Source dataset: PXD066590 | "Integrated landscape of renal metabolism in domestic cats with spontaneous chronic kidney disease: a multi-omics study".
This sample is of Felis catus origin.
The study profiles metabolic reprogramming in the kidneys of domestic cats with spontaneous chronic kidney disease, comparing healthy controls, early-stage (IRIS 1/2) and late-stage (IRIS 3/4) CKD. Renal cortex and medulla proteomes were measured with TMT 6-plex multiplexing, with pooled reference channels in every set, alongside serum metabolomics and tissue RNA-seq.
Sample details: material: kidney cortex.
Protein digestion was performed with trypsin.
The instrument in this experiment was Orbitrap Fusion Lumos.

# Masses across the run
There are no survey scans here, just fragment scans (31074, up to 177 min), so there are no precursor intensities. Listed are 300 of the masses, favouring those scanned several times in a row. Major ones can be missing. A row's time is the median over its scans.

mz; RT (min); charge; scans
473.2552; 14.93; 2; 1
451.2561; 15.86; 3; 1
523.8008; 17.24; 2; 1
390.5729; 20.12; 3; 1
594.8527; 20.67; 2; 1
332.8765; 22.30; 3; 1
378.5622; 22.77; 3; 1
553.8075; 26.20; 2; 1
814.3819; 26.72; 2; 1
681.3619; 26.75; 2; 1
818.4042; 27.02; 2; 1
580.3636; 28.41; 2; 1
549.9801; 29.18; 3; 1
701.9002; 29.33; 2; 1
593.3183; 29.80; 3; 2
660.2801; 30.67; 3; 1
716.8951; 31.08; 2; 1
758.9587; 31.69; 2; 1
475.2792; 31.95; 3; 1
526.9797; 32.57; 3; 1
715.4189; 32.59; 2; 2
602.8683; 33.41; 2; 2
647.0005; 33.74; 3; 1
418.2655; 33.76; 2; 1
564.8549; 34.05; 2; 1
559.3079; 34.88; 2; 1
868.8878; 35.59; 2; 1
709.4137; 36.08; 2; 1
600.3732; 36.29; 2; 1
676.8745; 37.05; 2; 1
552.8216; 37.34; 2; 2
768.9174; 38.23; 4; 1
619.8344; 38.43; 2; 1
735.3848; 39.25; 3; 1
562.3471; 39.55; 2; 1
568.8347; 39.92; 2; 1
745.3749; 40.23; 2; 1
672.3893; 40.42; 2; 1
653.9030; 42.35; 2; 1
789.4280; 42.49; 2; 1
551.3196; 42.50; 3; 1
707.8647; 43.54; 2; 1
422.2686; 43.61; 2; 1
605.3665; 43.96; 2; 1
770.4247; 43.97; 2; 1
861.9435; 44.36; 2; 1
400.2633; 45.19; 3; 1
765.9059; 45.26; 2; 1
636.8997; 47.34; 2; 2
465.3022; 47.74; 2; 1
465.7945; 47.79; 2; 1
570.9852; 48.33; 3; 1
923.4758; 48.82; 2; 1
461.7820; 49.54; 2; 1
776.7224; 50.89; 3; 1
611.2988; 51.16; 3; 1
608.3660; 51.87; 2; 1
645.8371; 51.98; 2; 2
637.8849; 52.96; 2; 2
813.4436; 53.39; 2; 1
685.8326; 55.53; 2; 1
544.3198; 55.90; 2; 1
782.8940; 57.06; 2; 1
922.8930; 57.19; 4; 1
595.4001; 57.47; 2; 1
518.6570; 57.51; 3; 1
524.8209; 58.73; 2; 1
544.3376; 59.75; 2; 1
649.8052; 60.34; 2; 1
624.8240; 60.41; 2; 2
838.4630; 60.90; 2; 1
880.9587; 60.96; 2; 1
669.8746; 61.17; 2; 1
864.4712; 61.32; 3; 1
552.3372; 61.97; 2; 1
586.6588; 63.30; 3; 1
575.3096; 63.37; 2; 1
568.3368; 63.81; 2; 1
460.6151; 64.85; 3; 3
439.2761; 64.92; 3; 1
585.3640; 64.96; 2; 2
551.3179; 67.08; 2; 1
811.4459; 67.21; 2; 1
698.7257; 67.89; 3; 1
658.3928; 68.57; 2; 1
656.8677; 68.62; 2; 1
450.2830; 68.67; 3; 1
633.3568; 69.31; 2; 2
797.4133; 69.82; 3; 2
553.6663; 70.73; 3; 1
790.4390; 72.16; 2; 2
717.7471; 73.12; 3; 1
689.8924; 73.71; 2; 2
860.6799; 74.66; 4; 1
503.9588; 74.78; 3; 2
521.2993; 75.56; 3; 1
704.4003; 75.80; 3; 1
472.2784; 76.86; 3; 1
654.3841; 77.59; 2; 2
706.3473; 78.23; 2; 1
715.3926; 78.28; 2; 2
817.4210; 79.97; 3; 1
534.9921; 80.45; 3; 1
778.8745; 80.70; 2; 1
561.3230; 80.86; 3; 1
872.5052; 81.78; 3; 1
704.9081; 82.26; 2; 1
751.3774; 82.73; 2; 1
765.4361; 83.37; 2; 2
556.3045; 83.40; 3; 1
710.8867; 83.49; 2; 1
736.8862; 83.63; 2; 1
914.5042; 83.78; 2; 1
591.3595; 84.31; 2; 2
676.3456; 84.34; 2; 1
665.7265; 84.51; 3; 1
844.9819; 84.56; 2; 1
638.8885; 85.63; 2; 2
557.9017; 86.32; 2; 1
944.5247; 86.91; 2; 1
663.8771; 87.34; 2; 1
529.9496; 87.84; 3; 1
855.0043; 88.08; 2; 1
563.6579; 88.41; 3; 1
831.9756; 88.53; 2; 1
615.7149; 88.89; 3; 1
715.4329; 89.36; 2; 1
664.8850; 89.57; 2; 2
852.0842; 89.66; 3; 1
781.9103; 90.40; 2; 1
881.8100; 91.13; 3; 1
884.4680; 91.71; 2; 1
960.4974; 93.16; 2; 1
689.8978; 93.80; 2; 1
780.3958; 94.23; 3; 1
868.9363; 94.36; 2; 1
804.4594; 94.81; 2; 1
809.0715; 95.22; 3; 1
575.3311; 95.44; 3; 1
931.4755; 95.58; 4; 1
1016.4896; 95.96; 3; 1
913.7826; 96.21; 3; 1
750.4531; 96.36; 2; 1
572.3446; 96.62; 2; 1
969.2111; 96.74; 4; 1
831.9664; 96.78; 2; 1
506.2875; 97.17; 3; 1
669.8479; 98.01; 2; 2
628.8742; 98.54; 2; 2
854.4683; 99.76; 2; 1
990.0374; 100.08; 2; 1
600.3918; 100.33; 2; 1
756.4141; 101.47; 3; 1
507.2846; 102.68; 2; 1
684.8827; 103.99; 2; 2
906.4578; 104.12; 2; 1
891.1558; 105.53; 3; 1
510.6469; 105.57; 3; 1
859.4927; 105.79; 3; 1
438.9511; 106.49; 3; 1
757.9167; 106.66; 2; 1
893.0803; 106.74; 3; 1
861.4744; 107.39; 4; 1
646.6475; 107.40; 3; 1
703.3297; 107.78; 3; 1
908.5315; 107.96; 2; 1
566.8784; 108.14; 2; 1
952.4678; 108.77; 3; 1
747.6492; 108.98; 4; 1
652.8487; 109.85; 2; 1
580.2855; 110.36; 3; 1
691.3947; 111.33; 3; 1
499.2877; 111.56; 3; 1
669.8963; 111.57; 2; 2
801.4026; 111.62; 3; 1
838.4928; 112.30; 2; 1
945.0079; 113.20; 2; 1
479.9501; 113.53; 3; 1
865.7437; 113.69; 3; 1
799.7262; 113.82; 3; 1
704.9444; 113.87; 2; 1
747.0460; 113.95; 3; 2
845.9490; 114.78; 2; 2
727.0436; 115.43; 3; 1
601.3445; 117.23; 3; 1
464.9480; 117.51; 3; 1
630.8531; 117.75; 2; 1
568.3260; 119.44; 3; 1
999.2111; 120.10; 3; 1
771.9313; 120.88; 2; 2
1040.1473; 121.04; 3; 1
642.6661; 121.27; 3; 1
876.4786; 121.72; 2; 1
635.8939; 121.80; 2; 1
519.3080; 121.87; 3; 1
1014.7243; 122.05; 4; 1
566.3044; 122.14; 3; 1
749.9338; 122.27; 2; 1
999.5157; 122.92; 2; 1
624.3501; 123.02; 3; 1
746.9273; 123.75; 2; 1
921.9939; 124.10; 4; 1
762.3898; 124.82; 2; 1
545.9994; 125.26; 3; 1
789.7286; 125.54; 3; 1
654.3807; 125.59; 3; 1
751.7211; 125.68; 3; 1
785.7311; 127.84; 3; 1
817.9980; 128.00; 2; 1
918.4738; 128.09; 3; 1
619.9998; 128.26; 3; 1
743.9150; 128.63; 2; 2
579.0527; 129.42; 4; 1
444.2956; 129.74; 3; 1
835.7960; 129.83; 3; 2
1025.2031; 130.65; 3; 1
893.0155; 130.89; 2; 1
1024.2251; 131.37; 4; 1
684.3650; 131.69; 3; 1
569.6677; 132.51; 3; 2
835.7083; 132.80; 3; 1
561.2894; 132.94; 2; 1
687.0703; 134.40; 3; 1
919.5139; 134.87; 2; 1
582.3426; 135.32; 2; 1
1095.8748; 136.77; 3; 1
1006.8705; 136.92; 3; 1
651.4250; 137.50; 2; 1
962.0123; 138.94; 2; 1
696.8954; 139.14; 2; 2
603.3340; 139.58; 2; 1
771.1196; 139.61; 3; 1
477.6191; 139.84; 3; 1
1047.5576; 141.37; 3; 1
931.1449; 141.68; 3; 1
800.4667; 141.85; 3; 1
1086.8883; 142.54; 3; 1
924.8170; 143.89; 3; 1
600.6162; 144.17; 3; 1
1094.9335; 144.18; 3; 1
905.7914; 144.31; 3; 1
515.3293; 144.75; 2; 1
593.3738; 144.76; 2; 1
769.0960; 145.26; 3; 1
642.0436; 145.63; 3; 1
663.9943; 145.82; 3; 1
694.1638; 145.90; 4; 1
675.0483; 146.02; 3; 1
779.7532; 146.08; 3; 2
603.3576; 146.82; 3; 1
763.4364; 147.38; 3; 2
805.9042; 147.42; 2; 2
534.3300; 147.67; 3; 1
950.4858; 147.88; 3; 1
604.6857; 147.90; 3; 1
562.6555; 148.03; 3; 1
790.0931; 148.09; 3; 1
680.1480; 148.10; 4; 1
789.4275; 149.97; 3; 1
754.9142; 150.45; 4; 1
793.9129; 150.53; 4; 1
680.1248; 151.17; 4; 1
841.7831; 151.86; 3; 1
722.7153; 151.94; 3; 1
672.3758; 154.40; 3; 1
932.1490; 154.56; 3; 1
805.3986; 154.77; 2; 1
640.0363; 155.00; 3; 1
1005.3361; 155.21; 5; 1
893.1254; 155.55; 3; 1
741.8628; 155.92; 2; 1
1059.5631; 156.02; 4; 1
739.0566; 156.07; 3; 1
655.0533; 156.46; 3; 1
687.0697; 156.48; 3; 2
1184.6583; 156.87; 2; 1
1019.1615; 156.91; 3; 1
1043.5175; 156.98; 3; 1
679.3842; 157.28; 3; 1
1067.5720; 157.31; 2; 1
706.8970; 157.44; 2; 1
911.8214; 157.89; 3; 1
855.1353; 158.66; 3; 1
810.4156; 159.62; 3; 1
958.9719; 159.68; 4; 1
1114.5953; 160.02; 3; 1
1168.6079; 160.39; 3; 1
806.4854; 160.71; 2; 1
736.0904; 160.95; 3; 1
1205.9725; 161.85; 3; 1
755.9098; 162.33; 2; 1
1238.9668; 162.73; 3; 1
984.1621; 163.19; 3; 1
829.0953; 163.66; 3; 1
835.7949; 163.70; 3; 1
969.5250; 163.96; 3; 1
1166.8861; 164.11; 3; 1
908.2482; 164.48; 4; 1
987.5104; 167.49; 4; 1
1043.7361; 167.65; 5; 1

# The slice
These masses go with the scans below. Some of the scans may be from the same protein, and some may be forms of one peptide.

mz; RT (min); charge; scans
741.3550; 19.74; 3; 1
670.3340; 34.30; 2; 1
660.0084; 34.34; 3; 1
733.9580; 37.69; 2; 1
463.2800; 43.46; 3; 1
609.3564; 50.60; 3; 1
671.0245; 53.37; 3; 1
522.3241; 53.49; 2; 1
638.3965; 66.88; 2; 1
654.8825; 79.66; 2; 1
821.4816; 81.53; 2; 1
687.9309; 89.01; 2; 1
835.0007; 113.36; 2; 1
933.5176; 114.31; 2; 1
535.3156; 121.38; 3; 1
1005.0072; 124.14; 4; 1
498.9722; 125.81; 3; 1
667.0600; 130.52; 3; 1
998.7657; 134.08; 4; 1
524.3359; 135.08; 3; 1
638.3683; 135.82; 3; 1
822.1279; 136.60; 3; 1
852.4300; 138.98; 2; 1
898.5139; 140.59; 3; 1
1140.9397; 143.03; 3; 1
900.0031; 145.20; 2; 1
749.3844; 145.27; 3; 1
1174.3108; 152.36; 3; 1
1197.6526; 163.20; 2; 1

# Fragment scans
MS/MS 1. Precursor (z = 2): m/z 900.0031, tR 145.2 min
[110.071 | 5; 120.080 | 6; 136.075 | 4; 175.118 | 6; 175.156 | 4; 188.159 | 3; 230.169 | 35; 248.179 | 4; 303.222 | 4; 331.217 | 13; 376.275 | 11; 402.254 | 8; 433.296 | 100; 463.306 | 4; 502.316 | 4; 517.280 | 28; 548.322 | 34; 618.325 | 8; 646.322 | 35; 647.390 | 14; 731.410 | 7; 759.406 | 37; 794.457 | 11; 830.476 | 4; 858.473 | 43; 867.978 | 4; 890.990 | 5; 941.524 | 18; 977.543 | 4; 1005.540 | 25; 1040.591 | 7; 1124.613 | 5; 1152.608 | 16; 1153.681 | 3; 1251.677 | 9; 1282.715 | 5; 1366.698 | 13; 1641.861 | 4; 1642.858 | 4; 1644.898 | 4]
ID: [+229.1629]-TADELVFFVN[+0.9840]GK[+229.1629]
Chance of being right: 0.99
From: Xanthine dehydrogenase/oxidase (XDH, Q9MYW6)
Explained peaks:
* 120.08 = imm. F
* 230.17 = intact tag
* 303.22 = a1
* 331.22 = b1
* 376.28 = y1
* 402.25 = b2
* 433.30 = y2
* 517.28 = b3
* 548.32 = y3
* 618.33 = a4
* 646.32 = b4
* 647.39 = y4
* 731.41 = a5
* 759.41 = b5
* 794.46 = y5
* 830.48 = a6
* 858.47 = b6
* 890.99 = parent-18(2+)
* 941.52 = y6
* 977.54 = a7
* 1005.54 = b7
* 1040.59 = y7
* 1124.61 = a8
* 1152.61 = b8
* 1153.68 = y8
* 1251.68 = b9
* 1282.72 = y9
* 1366.70 = b10

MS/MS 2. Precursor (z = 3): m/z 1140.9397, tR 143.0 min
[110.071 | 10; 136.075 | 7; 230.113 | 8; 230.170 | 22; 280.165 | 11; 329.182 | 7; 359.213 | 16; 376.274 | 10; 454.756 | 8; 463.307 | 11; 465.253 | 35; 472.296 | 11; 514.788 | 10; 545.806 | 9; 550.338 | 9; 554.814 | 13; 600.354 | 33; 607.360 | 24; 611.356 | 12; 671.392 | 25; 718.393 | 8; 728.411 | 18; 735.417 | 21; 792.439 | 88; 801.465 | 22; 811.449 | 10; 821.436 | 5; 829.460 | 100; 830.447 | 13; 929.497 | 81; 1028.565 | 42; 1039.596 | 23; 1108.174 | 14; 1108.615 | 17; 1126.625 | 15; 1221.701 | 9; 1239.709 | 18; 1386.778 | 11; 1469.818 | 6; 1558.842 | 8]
ID: [+229.1629]-ELQAGTPLSLFGDTYETQVIVHGQGSSK[+229.1629]
Chance of being right: 0.99
From: 3-hydroxyanthranilate 3,4-dioxygenase (HAAO, A0ABI7XLV2)
Explained peaks:
* 110.07 = imm. H
* 136.08 = imm. Y
* 230.11 = int(TQ)
* 230.17 = intact tag
* 329.18 = int(TQV)
* 359.21 = b1
* 376.27 = y1
* 463.31 = y2
* 465.25 = y7(2+)
* 472.30 = b2
* 514.79 = y8(2+)
* 550.34 = y3
* 600.35 = b3
* 607.36 = y4
* 671.39 = b4
* 718.39 = y5-17
* 728.41 = b5
* 735.42 = y5
* 792.44 = y6
* 801.47 = a6
* 811.45 = b6-18
* 829.46 = b6
* 929.50 = y7
* 1028.57 = y8
* 1039.60 = b8
* 1108.62 = b9-18
* 1126.63 = b9
* 1221.70 = b10-18
* 1239.71 = b10
* 1386.78 = b11
* 1469.82 = y12

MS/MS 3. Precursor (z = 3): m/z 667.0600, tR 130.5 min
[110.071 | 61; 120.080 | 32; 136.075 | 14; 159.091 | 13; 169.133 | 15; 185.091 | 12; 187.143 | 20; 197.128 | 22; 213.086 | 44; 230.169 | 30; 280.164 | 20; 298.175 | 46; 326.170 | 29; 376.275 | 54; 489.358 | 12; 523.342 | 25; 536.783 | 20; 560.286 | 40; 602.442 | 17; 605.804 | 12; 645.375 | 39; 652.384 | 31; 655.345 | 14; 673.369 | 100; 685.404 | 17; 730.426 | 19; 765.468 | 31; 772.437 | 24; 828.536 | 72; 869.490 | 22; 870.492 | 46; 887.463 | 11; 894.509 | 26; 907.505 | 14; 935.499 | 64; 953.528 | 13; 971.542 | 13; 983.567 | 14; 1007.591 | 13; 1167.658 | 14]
ID: [+229.1629]-NLLDSYHVPELIK[+229.1629]
Chance of being right: 0.99
From: PROP1-like PPR domain-containing protein (LRPPRC, A0ABI7XU63)
Explained peaks:
* 110.07 = imm. H
* 136.08 = imm. Y
* 230.17 = intact tag
* 326.17 = int(VPE)
* 376.28 = y1
* 489.36 = y2
* 536.78 = b7(2+)
* 602.44 = y3
* 685.40 = b4
* 772.44 = b5
* 828.54 = y5
* 907.51 = a6
* 935.50 = b6

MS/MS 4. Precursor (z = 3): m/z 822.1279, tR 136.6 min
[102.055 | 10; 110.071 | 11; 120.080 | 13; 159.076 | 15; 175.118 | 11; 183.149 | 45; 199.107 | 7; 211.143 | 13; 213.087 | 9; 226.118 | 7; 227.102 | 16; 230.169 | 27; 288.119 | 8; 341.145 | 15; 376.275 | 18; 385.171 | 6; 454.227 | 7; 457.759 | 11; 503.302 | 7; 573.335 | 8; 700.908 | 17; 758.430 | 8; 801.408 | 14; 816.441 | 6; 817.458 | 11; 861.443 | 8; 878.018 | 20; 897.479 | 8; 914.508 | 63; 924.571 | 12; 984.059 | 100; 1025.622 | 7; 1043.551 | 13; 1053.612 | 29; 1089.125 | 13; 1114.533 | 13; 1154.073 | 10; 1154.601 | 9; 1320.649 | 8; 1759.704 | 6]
ID: TGEPIPDQLLK[+229.1629]EPPFPLSTR
Chance of being right: 0.99
From: 3-hydroxyanthranilate 3,4-dioxygenase (HAAO, A0ABI7XLV2)
Explained peaks:
* 102.06 = imm. E
* 120.08 = imm. F
* 159.08 = b2
* 175.12 = y1
* 183.15 = int(PI-28)
* 199.11 = int(EP-28)
* 211.14 = int(PI)
* 213.09 = int(PD)
* 227.10 = int(EP)
* 230.17 = intact tag
* 288.12 = b3
* 341.15 = int(PDQ)
* 385.17 = b4
* 454.23 = int(IPDQ)
* 457.76 = y8(2+)
* 573.34 = y5
* 700.91 = y10(2+)
* 816.44 = parent-17(3+)
* 817.46 = y7
* 878.02 = y13(2+)
* 897.48 = y8-17
* 914.51 = y8
* 924.57 = int(PDQLLK[+229.1629])
* 984.06 = y15(2+)
* 1043.55 = y9
* 1089.13 = y17(2+)

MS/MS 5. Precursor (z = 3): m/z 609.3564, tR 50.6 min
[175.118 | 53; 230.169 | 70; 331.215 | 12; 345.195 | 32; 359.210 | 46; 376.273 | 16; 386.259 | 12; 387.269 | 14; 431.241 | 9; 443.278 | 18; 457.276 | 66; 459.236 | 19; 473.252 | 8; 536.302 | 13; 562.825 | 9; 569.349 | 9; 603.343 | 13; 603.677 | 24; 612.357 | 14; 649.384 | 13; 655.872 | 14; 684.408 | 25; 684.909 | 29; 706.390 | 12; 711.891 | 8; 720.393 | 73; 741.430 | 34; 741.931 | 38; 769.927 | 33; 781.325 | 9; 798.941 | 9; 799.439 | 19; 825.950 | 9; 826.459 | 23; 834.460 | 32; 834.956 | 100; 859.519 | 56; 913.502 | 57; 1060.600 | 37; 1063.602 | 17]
ID: [+229.1629]-DNPK[+229.1629]PNVSEVLR
Chance of being right: 0.99
From: Alpha-ketoglutarate dehydrogenase subunit 4 (KGD4, A0ABI7XYJ1)
Explained peaks:
* 175.12 = y1
* 230.17 = intact tag
* 345.20 = b1
* 387.27 = y3
* 431.24 = a2
* 457.28 = b4(2+)
* 459.24 = b2
* 562.83 = b6(2+)
* 603.34 = y5
* 603.68 = parent-17(3+)
* 612.36 = b7(2+)
* 655.87 = b8(2+)
* 684.41 = y10(2+)
* 684.91 = y10(2+) isotope
* 720.39 = b9(2+)
* 741.43 = y11(2+)
* 741.93 = y11(2+) isotope
* 769.93 = b10(2+)
* 913.50 = y8

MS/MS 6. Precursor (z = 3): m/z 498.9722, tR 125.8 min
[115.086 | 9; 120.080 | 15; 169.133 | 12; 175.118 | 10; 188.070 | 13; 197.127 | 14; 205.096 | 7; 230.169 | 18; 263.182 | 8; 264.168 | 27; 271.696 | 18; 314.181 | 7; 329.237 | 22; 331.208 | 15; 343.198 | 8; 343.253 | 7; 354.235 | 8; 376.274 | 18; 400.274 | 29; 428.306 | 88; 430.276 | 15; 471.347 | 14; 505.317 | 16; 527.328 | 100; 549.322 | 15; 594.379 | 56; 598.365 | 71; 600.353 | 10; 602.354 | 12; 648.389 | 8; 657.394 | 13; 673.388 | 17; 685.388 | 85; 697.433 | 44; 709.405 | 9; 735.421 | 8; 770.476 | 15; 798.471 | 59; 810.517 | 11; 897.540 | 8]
ID: [+229.1629]-VVPC[+57.0215]LVAPVVGR
Chance of being right: 0.99
From: Calponin-homology (CH) domain-containing protein (FLNB, A0ABI7YC43)
Explained peaks:
* 169.13 = int(VP-28)
* 175.12 = y1
* 197.13 = int(VP)
* 230.17 = intact tag
* 264.17 = y5(2+)
* 314.18 = y3-17
* 329.24 = b1
* 331.21 = y3
* 428.31 = b2
* 430.28 = y4
* 527.33 = y5
* 598.37 = y6
* 657.39 = a4
* 685.39 = b4
* 697.43 = y7
* 770.48 = a5
* 798.47 = b5
* 810.52 = y8
* 897.54 = b6

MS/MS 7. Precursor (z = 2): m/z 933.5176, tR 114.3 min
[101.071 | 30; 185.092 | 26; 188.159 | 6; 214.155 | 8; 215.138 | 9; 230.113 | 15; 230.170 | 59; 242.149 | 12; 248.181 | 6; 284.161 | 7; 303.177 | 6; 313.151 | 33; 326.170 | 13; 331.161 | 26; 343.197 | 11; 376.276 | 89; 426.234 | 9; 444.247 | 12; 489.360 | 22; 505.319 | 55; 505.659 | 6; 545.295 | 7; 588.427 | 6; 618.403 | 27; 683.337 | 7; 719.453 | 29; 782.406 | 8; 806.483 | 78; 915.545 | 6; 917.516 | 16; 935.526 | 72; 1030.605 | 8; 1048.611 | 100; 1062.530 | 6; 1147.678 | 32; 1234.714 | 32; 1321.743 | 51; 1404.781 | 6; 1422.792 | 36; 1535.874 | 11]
ID: TTQLTSSVLESTLEK[+229.1629]
Chance of being right: 0.99
From: PROP1-like PPR domain-containing protein (LRPPRC, A0ABI7XU63)
Explained peaks:
* 101.07 = imm. Q
* 185.09 = b2-18
* 214.16 = int(QL-28)
* 215.14 = int(LT)
* 230.11 = int(TQ)
* 230.17 = intact tag
* 242.15 = int(QL)
* 313.15 = b3-18
* 331.16 = b3
* 343.20 = int(TQL)
* 376.28 = y1
* 426.23 = b4-18
* 444.25 = b4
* 505.32 = y2
* 545.30 = b5
* 618.40 = y3
* 719.45 = y4
* 806.48 = y5
* 917.52 = y6-18
* 935.53 = y6
* 1030.61 = y7-18
* 1048.61 = y7
* 1147.68 = y8
* 1234.71 = y9
* 1321.74 = y10
* 1404.78 = y11-18
* 1422.79 = y11
* 1535.87 = y12

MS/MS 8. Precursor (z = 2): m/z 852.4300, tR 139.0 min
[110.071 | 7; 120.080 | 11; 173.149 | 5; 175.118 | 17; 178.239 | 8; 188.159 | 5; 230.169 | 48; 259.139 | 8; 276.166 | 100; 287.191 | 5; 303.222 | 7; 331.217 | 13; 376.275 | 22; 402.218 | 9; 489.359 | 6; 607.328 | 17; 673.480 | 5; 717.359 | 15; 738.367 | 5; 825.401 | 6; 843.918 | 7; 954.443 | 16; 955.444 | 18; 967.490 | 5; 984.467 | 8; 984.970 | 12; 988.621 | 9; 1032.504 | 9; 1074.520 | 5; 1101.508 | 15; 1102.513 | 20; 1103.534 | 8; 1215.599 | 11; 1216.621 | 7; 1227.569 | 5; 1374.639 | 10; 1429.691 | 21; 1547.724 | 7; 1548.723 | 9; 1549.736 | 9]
ID: [+229.1629]-TFEMSEFIVDTR
Chance of being right: 0.99
From: Calponin-homology (CH) domain-containing protein (FLNB, A0ABI7YC43)
Explained peaks:
* 120.08 = imm. F
* 175.12 = y1
* 230.17 = intact tag
* 259.14 = y2-17
* 276.17 = y2
* 303.22 = a1
* 331.22 = b1
* 607.33 = b3
* 738.37 = b4
* 825.40 = b5
* 843.92 = parent-17(2+)
* 954.44 = b6
* 955.44 = b6 isotope
* 1101.51 = b7
* 1102.51 = b7 isotope

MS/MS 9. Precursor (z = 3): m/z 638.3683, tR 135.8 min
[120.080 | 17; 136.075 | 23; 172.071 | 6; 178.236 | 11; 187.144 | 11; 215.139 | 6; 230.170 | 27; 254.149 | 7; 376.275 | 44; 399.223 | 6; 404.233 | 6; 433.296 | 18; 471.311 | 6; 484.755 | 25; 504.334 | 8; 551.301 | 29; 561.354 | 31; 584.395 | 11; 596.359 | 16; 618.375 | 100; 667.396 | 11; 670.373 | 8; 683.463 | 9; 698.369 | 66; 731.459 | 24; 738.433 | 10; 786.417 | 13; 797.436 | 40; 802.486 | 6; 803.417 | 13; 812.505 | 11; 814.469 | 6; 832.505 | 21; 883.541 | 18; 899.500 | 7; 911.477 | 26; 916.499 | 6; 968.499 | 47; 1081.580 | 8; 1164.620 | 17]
ID: [+229.1629]-SSFFVNGLTLGGQK[+229.1629]
Chance of being right: 0.99
From: Profilin (PFN1, A0ABI7ZTY4)
Explained peaks:
* 120.08 = imm. F
* 172.07 = int(NG)
* 187.14 = int(LT-28)
* 215.14 = int(LT)
* 230.17 = intact tag
* 376.28 = y1
* 404.23 = b2
* 504.33 = y2
* 551.30 = b3
* 561.35 = y3
* 618.38 = y4
* 670.37 = a4
* 698.37 = b4
* 731.46 = y5
* 797.44 = b5
* 832.51 = y6
* 911.48 = b6
* 968.50 = b7
* 1081.58 = b8
* 1164.62 = b9-18

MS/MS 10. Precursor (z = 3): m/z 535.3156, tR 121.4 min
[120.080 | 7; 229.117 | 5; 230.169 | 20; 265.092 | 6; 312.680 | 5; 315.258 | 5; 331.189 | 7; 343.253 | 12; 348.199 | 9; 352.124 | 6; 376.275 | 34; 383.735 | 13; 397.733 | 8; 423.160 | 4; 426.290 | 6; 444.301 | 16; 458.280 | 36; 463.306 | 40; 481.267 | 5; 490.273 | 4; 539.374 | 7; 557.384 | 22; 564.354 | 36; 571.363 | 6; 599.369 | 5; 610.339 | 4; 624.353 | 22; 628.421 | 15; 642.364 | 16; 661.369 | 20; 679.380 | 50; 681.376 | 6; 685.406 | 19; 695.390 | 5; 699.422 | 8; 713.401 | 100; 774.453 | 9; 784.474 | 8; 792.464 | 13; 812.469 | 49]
ID: [+229.1629]-LDPSAVLDTSK[+229.1629]
Chance of being right: 0.99
From: PROP1-like PPR domain-containing protein (LRPPRC, A0ABI7XU63)
Explained peaks:
* 229.12 = int(LD)
* 230.17 = intact tag
* 315.26 = a1
* 331.19 = y4-18(2+)
* 343.25 = b1
* 376.28 = y1
* 458.28 = b2
* 463.31 = y2
* 564.35 = y3
* 624.35 = b4-18
* 642.36 = b4
* 661.37 = y4-18
* 679.38 = y4
* 685.41 = a5
* 695.39 = b5-18
* 713.40 = b5
* 774.45 = y5-18
* 784.47 = a6
* 792.46 = y5
* 812.47 = b6

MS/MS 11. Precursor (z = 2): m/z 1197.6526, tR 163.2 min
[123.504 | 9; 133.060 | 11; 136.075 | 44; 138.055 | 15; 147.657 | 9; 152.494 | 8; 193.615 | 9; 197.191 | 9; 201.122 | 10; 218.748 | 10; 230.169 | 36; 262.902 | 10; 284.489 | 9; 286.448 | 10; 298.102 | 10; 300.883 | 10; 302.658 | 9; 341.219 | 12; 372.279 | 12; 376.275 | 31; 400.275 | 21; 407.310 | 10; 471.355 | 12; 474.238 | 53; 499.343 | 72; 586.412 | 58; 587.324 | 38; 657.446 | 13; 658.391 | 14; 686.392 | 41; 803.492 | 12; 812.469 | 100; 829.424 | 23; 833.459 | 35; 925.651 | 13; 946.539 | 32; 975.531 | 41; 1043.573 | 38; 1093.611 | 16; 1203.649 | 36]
ID: [+229.1629]-EDLVFIFWAPEC[+57.0215]APLK[+229.1629] with an M+1 precursor
Chance of being right: 0.99
From: ADF-H domain-containing protein (MANF, A0ABI7ZQ15)
Explained peaks:
* 230.17 = intact tag
* 376.28 = y1
* 474.24 = b2
* 586.41 = y3
* 587.32 = b3
* 657.45 = y4
* 658.39 = a4
* 686.39 = b4
* 833.46 = b5
* 946.54 = b6
* 1043.57 = y7
* 1093.61 = b7

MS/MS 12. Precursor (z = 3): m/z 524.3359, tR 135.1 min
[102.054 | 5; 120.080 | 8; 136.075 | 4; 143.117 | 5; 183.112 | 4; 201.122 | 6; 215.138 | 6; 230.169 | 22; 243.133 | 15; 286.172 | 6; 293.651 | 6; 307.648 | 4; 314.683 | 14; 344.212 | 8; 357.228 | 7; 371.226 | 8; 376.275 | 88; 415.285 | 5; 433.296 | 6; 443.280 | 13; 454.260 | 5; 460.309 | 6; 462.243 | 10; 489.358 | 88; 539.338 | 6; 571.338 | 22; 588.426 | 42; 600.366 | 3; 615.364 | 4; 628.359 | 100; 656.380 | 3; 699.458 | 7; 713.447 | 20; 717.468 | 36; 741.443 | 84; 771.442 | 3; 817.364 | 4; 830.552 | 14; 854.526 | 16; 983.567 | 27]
ID: [+229.1629]-NVQGIIEVLK[+229.1629]
Chance of being right: 0.99
From: PROP1-like PPR domain-containing protein (LRPPRC, A0ABI7XU63)
Explained peaks:
* 102.05 = imm. E
* 215.14 = int(IE-28)
* 230.17 = intact tag
* 243.13 = int(IE)
* 344.21 = b1
* 376.28 = y1
* 415.29 = a2
* 443.28 = b2
* 489.36 = y2
* 571.34 = b3
* 588.43 = y3
* 600.37 = a4
* 628.36 = b4
* 699.46 = y4-18
* 713.45 = a5
* 717.47 = y4
* 741.44 = b5
* 830.55 = y5
* 854.53 = b6
* 983.57 = b7

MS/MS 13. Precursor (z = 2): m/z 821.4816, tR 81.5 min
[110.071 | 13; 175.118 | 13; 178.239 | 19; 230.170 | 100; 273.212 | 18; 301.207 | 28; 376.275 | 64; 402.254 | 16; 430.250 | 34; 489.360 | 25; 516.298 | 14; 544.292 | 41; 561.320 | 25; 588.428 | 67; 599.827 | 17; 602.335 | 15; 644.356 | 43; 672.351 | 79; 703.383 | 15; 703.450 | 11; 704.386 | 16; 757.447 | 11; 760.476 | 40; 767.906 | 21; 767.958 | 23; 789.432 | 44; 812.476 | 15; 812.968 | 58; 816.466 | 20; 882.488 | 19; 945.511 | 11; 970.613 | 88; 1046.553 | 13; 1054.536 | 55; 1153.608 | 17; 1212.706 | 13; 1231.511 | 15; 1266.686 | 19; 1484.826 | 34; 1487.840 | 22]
ID: [+229.1629]-AENQPIGDVLK[+229.1629]
Chance of being right: 0.99
From: PROP1-like PPR domain-containing protein (LRPPRC, A0ABI7XU63)
Explained peaks:
* 230.17 = intact tag
* 273.21 = a1
* 301.21 = b1
* 376.28 = y1
* 402.25 = a2
* 430.25 = b2
* 489.36 = y2
* 516.30 = a3
* 544.29 = b3
* 588.43 = y3
* 644.36 = a4
* 672.35 = b4
* 703.45 = y4
* 760.48 = y5
* 812.48 = parent-18(2+)
* 812.97 = parent-17(2+)
* 882.49 = b6
* 970.61 = y7
* 1054.54 = b8
* 1153.61 = b9
* 1212.71 = y9
* 1266.69 = b10

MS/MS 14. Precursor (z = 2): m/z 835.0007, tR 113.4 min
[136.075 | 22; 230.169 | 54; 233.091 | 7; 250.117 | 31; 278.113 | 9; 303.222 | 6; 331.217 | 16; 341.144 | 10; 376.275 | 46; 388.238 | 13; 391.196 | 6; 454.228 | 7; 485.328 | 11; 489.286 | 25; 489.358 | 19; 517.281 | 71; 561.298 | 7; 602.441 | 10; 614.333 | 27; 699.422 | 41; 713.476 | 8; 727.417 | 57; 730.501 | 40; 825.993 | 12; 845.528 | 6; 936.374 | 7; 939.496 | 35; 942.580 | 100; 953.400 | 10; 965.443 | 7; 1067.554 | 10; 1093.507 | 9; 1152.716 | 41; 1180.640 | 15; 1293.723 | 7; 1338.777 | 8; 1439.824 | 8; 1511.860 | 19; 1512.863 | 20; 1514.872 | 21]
ID: [+229.1629]-TGEPIPDQLLK[+229.1629]
Chance of being right: 0.99
From: 3-hydroxyanthranilate 3,4-dioxygenase (HAAO, A0ABI7XLV2)
Explained peaks:
* 230.17 = intact tag
* 303.22 = a1
* 331.22 = b1
* 341.14 = int(PDQ)
* 376.28 = y1
* 388.24 = b2
* 454.23 = int(IPDQ)
* 489.29 = a3
* 489.36 = y2
* 517.28 = b3
* 602.44 = y3
* 614.33 = b4
* 699.42 = a5
* 713.48 = y4-17
* 727.42 = b5
* 730.50 = y4
* 825.99 = parent-18(2+)
* 845.53 = y5
* 939.50 = b7
* 942.58 = y6
* 1067.55 = b8
* 1152.72 = y8
* 1180.64 = b9
* 1293.72 = b10
* 1338.78 = y10

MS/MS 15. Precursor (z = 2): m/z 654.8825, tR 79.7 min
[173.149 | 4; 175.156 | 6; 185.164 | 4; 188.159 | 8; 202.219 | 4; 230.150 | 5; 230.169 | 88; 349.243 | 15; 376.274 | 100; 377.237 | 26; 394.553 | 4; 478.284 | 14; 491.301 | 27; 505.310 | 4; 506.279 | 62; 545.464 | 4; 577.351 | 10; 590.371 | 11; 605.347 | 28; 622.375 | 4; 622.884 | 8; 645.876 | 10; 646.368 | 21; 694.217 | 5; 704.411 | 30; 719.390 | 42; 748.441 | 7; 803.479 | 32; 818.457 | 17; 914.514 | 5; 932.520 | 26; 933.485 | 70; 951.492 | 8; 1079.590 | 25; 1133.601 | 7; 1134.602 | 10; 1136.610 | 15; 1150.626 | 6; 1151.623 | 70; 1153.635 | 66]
ID: [+229.1629]-FEVNVDK[+229.1629]
Chance of being right: 0.99
From: Calponin-homology (CH) domain-containing protein (FLNB, A0ABI7YC43)
Explained peaks:
* 230.17 = intact tag
* 349.24 = a1
* 376.27 = y1
* 377.24 = b1
* 478.28 = a2
* 491.30 = y2
* 506.28 = b2
* 577.35 = a3
* 590.37 = y3
* 605.35 = b3
* 645.88 = parent-18(2+)
* 646.37 = parent-17(2+)
* 704.41 = y4
* 719.39 = b4
* 803.48 = y5
* 818.46 = b5
* 914.51 = y6-18
* 932.52 = y6
* 933.49 = b6

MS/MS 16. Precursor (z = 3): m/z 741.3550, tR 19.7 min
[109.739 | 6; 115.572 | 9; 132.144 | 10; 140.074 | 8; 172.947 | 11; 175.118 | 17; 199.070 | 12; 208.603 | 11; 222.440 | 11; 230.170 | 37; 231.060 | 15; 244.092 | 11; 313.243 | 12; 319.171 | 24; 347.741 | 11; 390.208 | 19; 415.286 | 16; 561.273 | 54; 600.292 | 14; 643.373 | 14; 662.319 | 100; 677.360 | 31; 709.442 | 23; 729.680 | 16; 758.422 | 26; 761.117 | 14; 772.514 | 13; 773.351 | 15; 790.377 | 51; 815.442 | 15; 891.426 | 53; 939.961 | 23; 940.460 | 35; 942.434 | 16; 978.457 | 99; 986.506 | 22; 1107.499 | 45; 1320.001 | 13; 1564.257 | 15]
ID: DDLGK[+229.1629]GGNEESTQTGNAGSR
Chance of being right: 0.99
From: Superoxide dismutase [Cu-Zn] (A0ABI7XFM9)
Explained peaks:
* 175.12 = y1
* 230.17 = intact tag
* 231.06 = b2
* 244.09 = int(NE)
* 319.17 = y3
* 390.21 = y4
* 415.29 = int(GK[+229.1629])
* 561.27 = y6
* 662.32 = y7
* 758.42 = b5
* 773.35 = y8-17
* 790.38 = y8
* 815.44 = b6
* 891.43 = y9
* 939.96 = y17(2+)
* 940.46 = y17(2+) isotope
* 978.46 = y10
* 986.51 = b8
* 1107.50 = y11

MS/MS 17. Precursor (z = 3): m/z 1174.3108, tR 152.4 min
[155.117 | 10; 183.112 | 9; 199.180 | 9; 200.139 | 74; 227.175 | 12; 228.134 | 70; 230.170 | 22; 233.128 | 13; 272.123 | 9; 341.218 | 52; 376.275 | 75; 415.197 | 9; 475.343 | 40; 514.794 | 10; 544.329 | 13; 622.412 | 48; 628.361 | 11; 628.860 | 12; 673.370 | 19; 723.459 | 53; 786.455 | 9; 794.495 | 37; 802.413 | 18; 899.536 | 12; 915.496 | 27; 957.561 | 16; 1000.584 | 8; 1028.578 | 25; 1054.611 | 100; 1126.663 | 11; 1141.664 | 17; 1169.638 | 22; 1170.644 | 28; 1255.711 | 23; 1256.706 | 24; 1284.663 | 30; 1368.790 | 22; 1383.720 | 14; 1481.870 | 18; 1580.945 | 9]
ID: NIILEEGK[+229.1629]EILVGDVGQTVDDPYATFVK[+229.1629]
Chance of being right: 0.99
From: ADF-H domain-containing protein (MANF, A0ABI7ZQ15)
Explained peaks:
* 199.18 = int(II-28)
* 200.14 = a2
* 227.18 = int(II)
* 228.13 = b2
* 230.17 = intact tag
* 272.12 = int(VGD)
* 341.22 = b3
* 376.28 = y1
* 475.34 = y2
* 544.33 = int(EGK[+229.1629])
* 622.41 = y3
* 628.36 = b9(2+)
* 628.86 = b9(2+) isotope
* 673.37 = int(EEGK[+229.1629])
* 723.46 = y4
* 794.50 = y5
* 957.56 = y6
* 1054.61 = y7
* 1126.66 = b8
* 1169.64 = y8
* 1170.64 = y8 isotope
* 1255.71 = b9
* 1256.71 = b9 isotope
* 1284.66 = y9
* 1368.79 = b10
* 1481.87 = b11
* 1580.95 = b12

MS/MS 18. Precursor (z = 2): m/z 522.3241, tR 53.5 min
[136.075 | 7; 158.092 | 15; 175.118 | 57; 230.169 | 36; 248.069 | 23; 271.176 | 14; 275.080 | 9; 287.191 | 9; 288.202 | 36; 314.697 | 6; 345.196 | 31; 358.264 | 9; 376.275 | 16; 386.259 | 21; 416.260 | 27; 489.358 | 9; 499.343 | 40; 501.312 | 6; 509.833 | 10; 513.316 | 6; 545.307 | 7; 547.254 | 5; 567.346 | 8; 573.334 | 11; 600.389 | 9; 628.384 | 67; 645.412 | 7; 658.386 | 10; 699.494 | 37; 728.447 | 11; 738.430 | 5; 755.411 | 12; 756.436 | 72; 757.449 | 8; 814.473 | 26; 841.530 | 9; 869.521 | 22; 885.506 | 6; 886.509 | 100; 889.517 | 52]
ID: [+229.1629]-GVLEQLR
Chance of being right: 0.99
From: Xanthine dehydrogenase/oxidase (XDH, Q9MYW6)
Explained peaks:
* 158.09 = y1-17
* 175.12 = y1
* 230.17 = intact tag
* 271.18 = y2-17
* 287.19 = b1
* 288.20 = y2
* 358.26 = a2
* 386.26 = b2
* 416.26 = y3
* 499.34 = b3
* 513.32 = parent-18(2+)
* 545.31 = y4
* 600.39 = a4
* 628.38 = b4
* 658.39 = y5
* 728.45 = a5
* 738.43 = b5-18
* 756.44 = b5
* 757.45 = y6
* 841.53 = a6
* 869.52 = b6

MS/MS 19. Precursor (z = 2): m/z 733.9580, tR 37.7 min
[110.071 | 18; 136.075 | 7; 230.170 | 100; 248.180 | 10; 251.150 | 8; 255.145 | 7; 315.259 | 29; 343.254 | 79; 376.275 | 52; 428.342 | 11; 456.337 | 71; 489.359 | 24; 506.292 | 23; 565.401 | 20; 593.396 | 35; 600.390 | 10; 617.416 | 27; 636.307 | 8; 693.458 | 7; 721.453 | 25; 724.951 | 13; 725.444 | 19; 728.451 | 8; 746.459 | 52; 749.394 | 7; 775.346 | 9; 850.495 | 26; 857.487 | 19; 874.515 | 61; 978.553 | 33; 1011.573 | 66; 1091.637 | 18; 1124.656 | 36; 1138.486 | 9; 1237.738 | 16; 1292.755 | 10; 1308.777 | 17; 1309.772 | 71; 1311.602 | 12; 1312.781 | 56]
ID: [+229.1629]-LLHQEQLK[+229.1629]
Chance of being right: 0.99
From: 3-hydroxyanthranilate 3,4-dioxygenase (HAAO, A0ABI7XLV2)
Explained peaks:
* 110.07 = imm. H
* 230.17 = intact tag
* 251.15 = int(LH)
* 315.26 = a1
* 343.25 = b1
* 376.28 = y1
* 428.34 = a2
* 456.34 = b2
* 489.36 = y2
* 506.29 = y6(2+)
* 565.40 = a3
* 593.40 = b3
* 600.39 = y3-17
* 617.42 = y3
* 693.46 = a4
* 721.45 = b4
* 724.95 = parent-18(2+)
* 725.44 = parent-17(2+)
* 728.45 = y4-18
* 746.46 = y4
* 850.50 = b5
* 857.49 = y5-17
* 874.52 = y5
* 978.55 = b6
* 1011.57 = y6
* 1091.64 = b7
* 1124.66 = y7

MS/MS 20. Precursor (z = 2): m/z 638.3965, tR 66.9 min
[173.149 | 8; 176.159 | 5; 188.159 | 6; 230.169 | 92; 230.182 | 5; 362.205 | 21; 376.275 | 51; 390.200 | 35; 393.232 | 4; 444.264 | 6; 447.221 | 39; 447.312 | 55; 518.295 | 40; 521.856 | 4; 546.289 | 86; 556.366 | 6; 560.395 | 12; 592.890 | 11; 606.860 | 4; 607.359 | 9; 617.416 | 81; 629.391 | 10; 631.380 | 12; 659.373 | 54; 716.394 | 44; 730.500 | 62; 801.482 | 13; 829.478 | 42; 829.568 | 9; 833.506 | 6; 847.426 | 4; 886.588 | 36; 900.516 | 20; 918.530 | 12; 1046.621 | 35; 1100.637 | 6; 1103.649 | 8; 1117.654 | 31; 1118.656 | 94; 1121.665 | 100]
ID: [+229.1629]-C[+57.0215]GVIGIAK[+229.1629]
Chance of being right: 0.99
From: Superoxide dismutase [Cu-Zn] (A0ABI7XFM9)
Explained peaks:
* 230.17 = intact tag
* 362.21 = a1
* 376.28 = y1
* 390.20 = b1
* 447.22 = b2
* 447.31 = y2
* 518.30 = a3
* 546.29 = b3
* 560.40 = y3
* 617.42 = y4
* 629.39 = parent-18(2+)
* 631.38 = a4
* 659.37 = b4
* 716.39 = b5
* 730.50 = y5
* 801.48 = a6
* 829.48 = b6
* 829.57 = y6
* 886.59 = y7
* 900.52 = b7

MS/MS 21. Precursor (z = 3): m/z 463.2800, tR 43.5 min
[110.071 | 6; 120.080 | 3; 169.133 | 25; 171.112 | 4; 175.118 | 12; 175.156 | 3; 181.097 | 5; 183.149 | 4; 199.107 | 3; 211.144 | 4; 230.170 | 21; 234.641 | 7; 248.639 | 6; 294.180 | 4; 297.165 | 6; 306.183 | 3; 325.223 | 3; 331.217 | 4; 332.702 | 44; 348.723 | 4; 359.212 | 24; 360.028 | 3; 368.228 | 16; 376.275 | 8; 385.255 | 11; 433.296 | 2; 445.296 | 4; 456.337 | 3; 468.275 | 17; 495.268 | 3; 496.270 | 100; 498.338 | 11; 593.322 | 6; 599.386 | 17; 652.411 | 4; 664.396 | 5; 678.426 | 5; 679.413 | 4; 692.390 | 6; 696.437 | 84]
ID: [+229.1629]-EHPVPTLPLR
Chance of being right: 0.99
From: SH3 domain-containing protein (HCLS1, A0ABI7YSE6)
Explained peaks:
* 110.07 = imm. H
* 171.11 = int(PT-28)
* 175.12 = y1
* 181.10 = int(PT-18)
* 183.15 = int(LP-28)
* 199.11 = int(PT)
* 211.14 = int(LP)
* 230.17 = intact tag
* 248.64 = b2(2+)
* 294.18 = int(PVP)
* 297.17 = b3(2+)
* 331.22 = a1
* 348.72 = y6(2+)
* 359.21 = b1
* 368.23 = y3-17
* 385.26 = y3
* 468.28 = a2
* 496.27 = b2
* 498.34 = y4
* 593.32 = b3
* 599.39 = y5
* 664.40 = a4
* 678.43 = y6-18
* 679.41 = y6-17
* 692.39 = b4
* 696.44 = y6

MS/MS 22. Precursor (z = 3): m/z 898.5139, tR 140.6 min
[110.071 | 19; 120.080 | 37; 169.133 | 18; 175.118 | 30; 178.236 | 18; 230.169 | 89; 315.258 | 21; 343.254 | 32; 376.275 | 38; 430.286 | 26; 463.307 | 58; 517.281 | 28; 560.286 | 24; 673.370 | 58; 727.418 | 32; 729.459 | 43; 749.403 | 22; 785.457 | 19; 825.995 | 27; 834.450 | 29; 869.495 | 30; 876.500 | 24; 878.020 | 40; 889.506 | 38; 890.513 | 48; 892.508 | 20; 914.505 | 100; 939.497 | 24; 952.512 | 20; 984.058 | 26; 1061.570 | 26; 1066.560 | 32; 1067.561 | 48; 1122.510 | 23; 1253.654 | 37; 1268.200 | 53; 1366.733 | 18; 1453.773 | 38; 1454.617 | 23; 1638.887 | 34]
Against scan 4, this peptide measures about 229.16 Da heavier. The peaks in common include that scan's y1, y8, y13(2+) and y15(2+). Shifted by that mass: that scan's b3 to 517.28.
ID: [+229.1629]-TGEPIPDQLLK[+229.1629]EPPFPLSTR
Chance of being right: 0.90
From: 3-hydroxyanthranilate 3,4-dioxygenase (HAAO, A0ABI7XLV2)
Explained peaks:
* 120.08 = imm. F
* 175.12 = y1
* 230.17 = intact tag
* 517.28 = b3
* 727.42 = b5
* 826.00 = b11(2+)
* 878.02 = y13(2+)
* 890.51 = b12(2+)
* 892.51 = parent-18(3+)
* 914.51 = y8
* 939.50 = b7
* 984.06 = y15(2+)
* 1067.56 = b8

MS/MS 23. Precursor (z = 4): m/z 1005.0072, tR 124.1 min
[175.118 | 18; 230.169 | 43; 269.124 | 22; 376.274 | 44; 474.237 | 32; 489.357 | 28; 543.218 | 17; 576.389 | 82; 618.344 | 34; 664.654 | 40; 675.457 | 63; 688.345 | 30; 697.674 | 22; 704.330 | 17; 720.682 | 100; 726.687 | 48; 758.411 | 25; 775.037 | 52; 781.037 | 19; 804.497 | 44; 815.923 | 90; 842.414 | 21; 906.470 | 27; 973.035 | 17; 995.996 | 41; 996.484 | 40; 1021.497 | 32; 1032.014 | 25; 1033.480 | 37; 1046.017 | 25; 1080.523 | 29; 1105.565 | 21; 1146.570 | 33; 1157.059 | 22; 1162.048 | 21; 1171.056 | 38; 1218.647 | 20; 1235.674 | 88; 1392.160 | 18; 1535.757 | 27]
ID: [+229.1629]-AEITFDDHK[+229.1629]N[+0.9840]GSC[+57.0215]GVSYIAQEPGNYEVSIK[+229.1629]
Chance of being right: 0.98
From: Calponin-homology (CH) domain-containing protein (FLNB, A0ABI7YC43)
Explained peaks:
* 230.17 = intact tag
* 269.12 = int(PGN)
* 376.27 = y1
* 489.36 = y2
* 576.39 = y3
* 618.34 = y9(2+)
* 664.65 = b14(3+)
* 675.46 = y4
* 697.67 = b15(3+)
* 726.69 = b16(3+)
* 758.41 = b9(2+)
* 781.04 = b17(3+)
* 804.50 = y5
* 815.92 = b10(2+)
* 842.41 = b19(3+)
* 906.47 = b6
* 996.48 = b14(2+)
* 1021.50 = b7
* 1046.02 = b15(2+)
* 1080.52 = b16-18(2+)
* 1157.06 = y19-17(2+)
* 1162.05 = b17-18(2+)
* 1171.06 = b17(2+)
* 1218.65 = y9-17
* 1235.67 = y9

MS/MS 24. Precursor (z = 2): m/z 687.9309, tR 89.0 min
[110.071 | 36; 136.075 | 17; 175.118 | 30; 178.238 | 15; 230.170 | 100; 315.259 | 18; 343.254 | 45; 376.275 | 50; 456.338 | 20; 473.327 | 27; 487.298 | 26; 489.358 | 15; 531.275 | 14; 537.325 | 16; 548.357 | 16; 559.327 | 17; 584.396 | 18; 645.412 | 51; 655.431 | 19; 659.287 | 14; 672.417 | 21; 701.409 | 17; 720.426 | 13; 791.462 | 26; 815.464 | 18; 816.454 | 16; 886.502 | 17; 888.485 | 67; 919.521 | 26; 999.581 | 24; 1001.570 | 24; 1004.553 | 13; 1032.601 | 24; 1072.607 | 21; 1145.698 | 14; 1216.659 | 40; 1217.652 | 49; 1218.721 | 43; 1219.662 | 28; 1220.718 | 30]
ID: [+229.1629]-LIQAC[+57.0215]ALK[+229.1629]
Chance of being right: 0.99
From: PROP1-like PPR domain-containing protein (LRPPRC, A0ABI7XU63)
Explained peaks:
* 230.17 = intact tag
* 315.26 = a1
* 343.25 = b1
* 376.28 = y1
* 456.34 = b2
* 489.36 = y2
* 584.40 = b3
* 655.43 = b4
* 720.43 = y4
* 791.46 = y5
* 815.46 = b5
* 886.50 = b6
* 919.52 = y6
* 999.58 = b7
* 1032.60 = y7

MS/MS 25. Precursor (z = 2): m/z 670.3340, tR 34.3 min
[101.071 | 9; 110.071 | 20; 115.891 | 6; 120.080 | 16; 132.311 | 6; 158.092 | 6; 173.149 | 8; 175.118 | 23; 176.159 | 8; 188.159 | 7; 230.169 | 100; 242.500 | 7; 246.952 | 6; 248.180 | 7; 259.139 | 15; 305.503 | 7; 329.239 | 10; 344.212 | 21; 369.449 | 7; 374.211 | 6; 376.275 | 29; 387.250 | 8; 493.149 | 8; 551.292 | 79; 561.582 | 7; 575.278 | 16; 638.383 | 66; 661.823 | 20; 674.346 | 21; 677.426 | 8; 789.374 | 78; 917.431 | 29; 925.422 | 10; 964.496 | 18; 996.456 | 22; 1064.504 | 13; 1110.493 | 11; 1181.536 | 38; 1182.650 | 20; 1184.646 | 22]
ID: [+229.1629]-NAC[+57.0215]VDQFTR
Chance of being right: 0.99
From: Xanthine dehydrogenase/oxidase (XDH, Q9MYW6)
Explained peaks:
* 101.07 = imm. Q
* 120.08 = imm. F
* 158.09 = y1-17
* 175.12 = y1
* 230.17 = intact tag
* 259.14 = y2-17
* 344.21 = b1
* 387.25 = a2
* 551.29 = y4
* 575.28 = b3
* 661.82 = parent-17(2+)
* 674.35 = b4
* 789.37 = b5
* 917.43 = b6
* 925.42 = y7
* 996.46 = y8
* 1064.50 = b7

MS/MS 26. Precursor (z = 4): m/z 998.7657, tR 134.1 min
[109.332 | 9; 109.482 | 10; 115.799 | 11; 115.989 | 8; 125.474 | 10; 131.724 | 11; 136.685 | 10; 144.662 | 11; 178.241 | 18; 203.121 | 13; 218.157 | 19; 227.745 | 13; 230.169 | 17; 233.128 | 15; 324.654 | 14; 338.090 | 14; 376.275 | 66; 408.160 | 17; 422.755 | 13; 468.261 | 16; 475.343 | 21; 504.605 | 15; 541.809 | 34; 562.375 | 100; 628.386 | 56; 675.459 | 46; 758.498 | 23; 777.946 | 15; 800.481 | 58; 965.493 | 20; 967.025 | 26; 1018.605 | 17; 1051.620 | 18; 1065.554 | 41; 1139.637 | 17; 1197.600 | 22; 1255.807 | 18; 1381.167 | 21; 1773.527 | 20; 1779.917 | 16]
ID: [+229.1629]-GLVEPVNIVDNGDGTHTVTYTPSQEGPYM[+15.9949]ISVK[+229.1629]
Chance of being right: 0.90
From: Calponin-homology (CH) domain-containing protein (FLNB, A0ABI7YC43)
Explained peaks:
* 230.17 = intact tag
* 376.28 = y1
* 408.16 = int(PYM[+15.9949])
* 475.34 = y2
* 541.81 = y7(2+)
* 562.38 = y3
* 628.39 = b4
* 675.46 = y4
* 758.50 = y5-64
* 965.49 = b17-18(2+)
* 1018.61 = y7-64
* 1065.55 = b19-18(2+)
* 1139.64 = y8
* 1197.60 = b21-18(2+)

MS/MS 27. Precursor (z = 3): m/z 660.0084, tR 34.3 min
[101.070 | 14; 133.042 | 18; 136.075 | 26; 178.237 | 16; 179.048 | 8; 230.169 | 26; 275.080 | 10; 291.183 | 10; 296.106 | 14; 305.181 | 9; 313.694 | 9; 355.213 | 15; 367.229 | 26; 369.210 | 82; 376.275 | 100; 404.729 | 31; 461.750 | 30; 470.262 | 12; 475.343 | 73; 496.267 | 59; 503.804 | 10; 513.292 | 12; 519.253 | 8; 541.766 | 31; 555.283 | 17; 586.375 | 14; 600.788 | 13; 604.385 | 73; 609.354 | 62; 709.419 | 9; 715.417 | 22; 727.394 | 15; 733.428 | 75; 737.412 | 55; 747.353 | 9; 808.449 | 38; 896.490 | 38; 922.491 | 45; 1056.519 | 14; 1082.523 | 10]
ID: [+229.1629]-HELQANC[+57.0215]YEEVK[+229.1629]
Chance of being right: 0.99
From: ADF-H domain-containing protein (MANF, A0ABI7ZQ15)
Explained peaks:
* 101.07 = imm. Q
* 133.04 = imm. C(cam)
* 136.08 = imm. Y
* 230.17 = intact tag
* 275.08 = int(NC[+57.0215])
* 305.18 = b3(2+)
* 367.23 = b1
* 369.21 = b4(2+)
* 376.28 = y1
* 404.73 = b5(2+)
* 461.75 = b6(2+)
* 475.34 = y2
* 496.27 = b2
* 541.77 = b7(2+)
* 586.38 = y3-18
* 604.39 = y3
* 609.35 = b3
* 709.42 = a4
* 715.42 = y4-18
* 733.43 = y4
* 737.41 = b4
* 808.45 = b5
* 896.49 = y5
* 922.49 = b6
* 1056.52 = y6
* 1082.52 = b7

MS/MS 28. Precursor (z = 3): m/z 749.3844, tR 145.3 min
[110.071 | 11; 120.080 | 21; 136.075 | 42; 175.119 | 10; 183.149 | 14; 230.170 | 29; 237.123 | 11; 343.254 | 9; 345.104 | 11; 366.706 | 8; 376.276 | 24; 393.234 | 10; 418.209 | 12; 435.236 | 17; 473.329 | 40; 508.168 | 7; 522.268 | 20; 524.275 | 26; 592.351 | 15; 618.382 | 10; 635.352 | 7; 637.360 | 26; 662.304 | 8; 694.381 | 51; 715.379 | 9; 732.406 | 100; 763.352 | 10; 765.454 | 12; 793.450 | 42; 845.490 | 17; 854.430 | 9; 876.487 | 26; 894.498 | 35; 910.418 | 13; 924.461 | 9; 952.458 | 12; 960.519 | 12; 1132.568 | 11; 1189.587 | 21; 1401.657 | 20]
ID: [+229.1629]-YMIGVTYGGDDIPLSPYR
Chance of being right: 0.99
From: Calponin-homology (CH) domain-containing protein (FLNB, A0ABI7YC43)
Explained peaks:
* 136.08 = imm. Y
* 175.12 = y1
* 230.17 = intact tag
* 345.10 = int(GGDD)
* 366.71 = y6(2+)
* 393.23 = b1
* 418.21 = y3-17
* 435.24 = y3
* 522.27 = y4
* 524.28 = b2
* 635.35 = y5
* 637.36 = b3
* 694.38 = b4
* 715.38 = y6-17
* 732.41 = y6
* 765.45 = a5
* 793.45 = b5
* 845.49 = y7
* 876.49 = b6-18
* 894.50 = b6
* 960.52 = y8
* 1132.57 = y10
* 1189.59 = y11
* 1401.66 = b11

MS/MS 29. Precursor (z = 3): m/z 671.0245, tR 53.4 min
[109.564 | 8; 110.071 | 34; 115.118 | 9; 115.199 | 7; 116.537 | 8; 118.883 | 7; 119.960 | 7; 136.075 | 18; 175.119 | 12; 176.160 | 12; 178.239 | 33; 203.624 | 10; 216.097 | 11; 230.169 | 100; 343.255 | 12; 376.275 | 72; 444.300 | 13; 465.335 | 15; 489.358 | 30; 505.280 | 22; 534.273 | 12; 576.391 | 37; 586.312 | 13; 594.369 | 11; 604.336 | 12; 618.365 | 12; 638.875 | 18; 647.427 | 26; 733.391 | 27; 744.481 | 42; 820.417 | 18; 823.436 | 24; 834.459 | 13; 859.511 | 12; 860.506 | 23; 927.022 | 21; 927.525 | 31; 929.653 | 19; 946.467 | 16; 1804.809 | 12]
ID: [+229.1629]-STSIDSGSSESPASLK[+229.1629]
Chance of being right: 0.99
From: Intersectin 1 (ITSN1, A0ABI7YSG7)
Explained peaks:
* 230.17 = intact tag
* 376.28 = y1
* 489.36 = y2
* 505.28 = b3
* 576.39 = y3
* 618.37 = b4
* 647.43 = y4
* 733.39 = b5
* 744.48 = y5
* 820.42 = b6
* 946.47 = b8-18

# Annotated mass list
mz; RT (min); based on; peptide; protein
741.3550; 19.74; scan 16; DDLGK[+229.1629]GGNEESTQTGNAGSR; Superoxide dismutase [Cu-Zn] (A0ABI7XFM9)
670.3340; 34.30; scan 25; [+229.1629]-NAC[+57.0215]VDQFTR; XDH
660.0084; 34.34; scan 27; [+229.1629]-HELQANC[+57.0215]YEEVK[+229.1629]; MANF
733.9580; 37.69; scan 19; [+229.1629]-LLHQEQLK[+229.1629]; HAAO
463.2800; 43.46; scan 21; [+229.1629]-EHPVPTLPLR; HCLS1
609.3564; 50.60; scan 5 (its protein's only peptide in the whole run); [+229.1629]-DNPK[+229.1629]PNVSEVLR; KGD4 (rests on one peptide)
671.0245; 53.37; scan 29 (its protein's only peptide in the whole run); [+229.1629]-STSIDSGSSESPASLK[+229.1629]; ITSN1 (rests on one peptide)
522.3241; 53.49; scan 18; [+229.1629]-GVLEQLR; XDH
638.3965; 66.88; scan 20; [+229.1629]-C[+57.0215]GVIGIAK[+229.1629]; Superoxide dismutase [Cu-Zn] (A0ABI7XFM9)
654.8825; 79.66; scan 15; [+229.1629]-FEVNVDK[+229.1629]; FLNB
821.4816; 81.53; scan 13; [+229.1629]-AENQPIGDVLK[+229.1629]; LRPPRC
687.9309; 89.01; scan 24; [+229.1629]-LIQAC[+57.0215]ALK[+229.1629]; LRPPRC
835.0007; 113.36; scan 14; [+229.1629]-TGEPIPDQLLK[+229.1629]; HAAO
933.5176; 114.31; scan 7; TTQLTSSVLESTLEK[+229.1629]; LRPPRC
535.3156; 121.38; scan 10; [+229.1629]-LDPSAVLDTSK[+229.1629]; LRPPRC
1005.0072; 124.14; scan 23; [+229.1629]-AEITFDDHK[+229.1629]N[+0.9840]GSC[+57.0215]GVSYIAQEPGNYEVSIK[+229.1629]; FLNB
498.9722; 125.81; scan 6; [+229.1629]-VVPC[+57.0215]LVAPVVGR; FLNB
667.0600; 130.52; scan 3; [+229.1629]-NLLDSYHVPELIK[+229.1629]; LRPPRC
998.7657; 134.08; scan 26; [+229.1629]-GLVEPVNIVDNGDGTHTVTYTPSQEGPYM[+15.9949]ISVK[+229.1629]; FLNB
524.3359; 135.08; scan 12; [+229.1629]-NVQGIIEVLK[+229.1629]; LRPPRC
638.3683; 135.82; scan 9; [+229.1629]-SSFFVNGLTLGGQK[+229.1629]; PFN1
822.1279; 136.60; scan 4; TGEPIPDQLLK[+229.1629]EPPFPLSTR; HAAO
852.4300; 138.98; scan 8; [+229.1629]-TFEMSEFIVDTR; FLNB
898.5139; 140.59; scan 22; [+229.1629]-TGEPIPDQLLK[+229.1629]EPPFPLSTR; HAAO
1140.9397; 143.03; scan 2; [+229.1629]-ELQAGTPLSLFGDTYETQVIVHGQGSSK[+229.1629]; HAAO
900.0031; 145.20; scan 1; [+229.1629]-TADELVFFVN[+0.9840]GK[+229.1629]; XDH
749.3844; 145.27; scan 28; [+229.1629]-YMIGVTYGGDDIPLSPYR; FLNB
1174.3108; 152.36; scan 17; NIILEEGK[+229.1629]EILVGDVGQTVDDPYATFVK[+229.1629]; MANF
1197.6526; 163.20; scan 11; [+229.1629]-EDLVFIFWAPEC[+57.0215]APLK[+229.1629] with an M+1 precursor; MANF

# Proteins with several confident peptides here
- Scans 1, 18 and 25: 3 peptides of Xanthine dehydrogenase/oxidase (XDH, Q9MYW6). These scans cover residues 2-13, 327-333 and 1306-1314 of its 1331 residues.
- Scans 2, 4, 14, 19 and 22: 4 peptides of 3-hydroxyanthranilate 3,4-dioxygenase (HAAO, A0ABI7XLV2). These scans cover residues 26-33, 156-175 and 193-220 of its 261 residues.
- Scans 3, 7, 10, 12, 13 and 24: 6 peptides of PROP1-like PPR domain-containing protein (LRPPRC, A0ABI7XU63). These scans cover residues 454-463, 638-650, 666-680, 683-693, 750-760 and 1155-1162 of its 1404 residues.
- Scans 6, 8, 15, 23, 26 and 28: 6 peptides of Calponin-homology (CH) domain-containing protein (FLNB, A0ABI7YC43). These scans cover residues 343-349, 988-999, 1495-1527, 1619-1636, 2048-2059 and 2267-2296 of its 2633 residues.
- Scans 11, 17 and 27: 3 peptides of ADF-H domain-containing protein (MANF, A0ABI7ZQ15). These scans cover residues 90-117, 141-156 and 177-188 of its 210 residues.
- Scans 16 and 20: 2 peptides of Superoxide dismutase [Cu-Zn] (A0ABI7XFM9). These scans cover residues 139-158 and 161-168 of its 168 residues.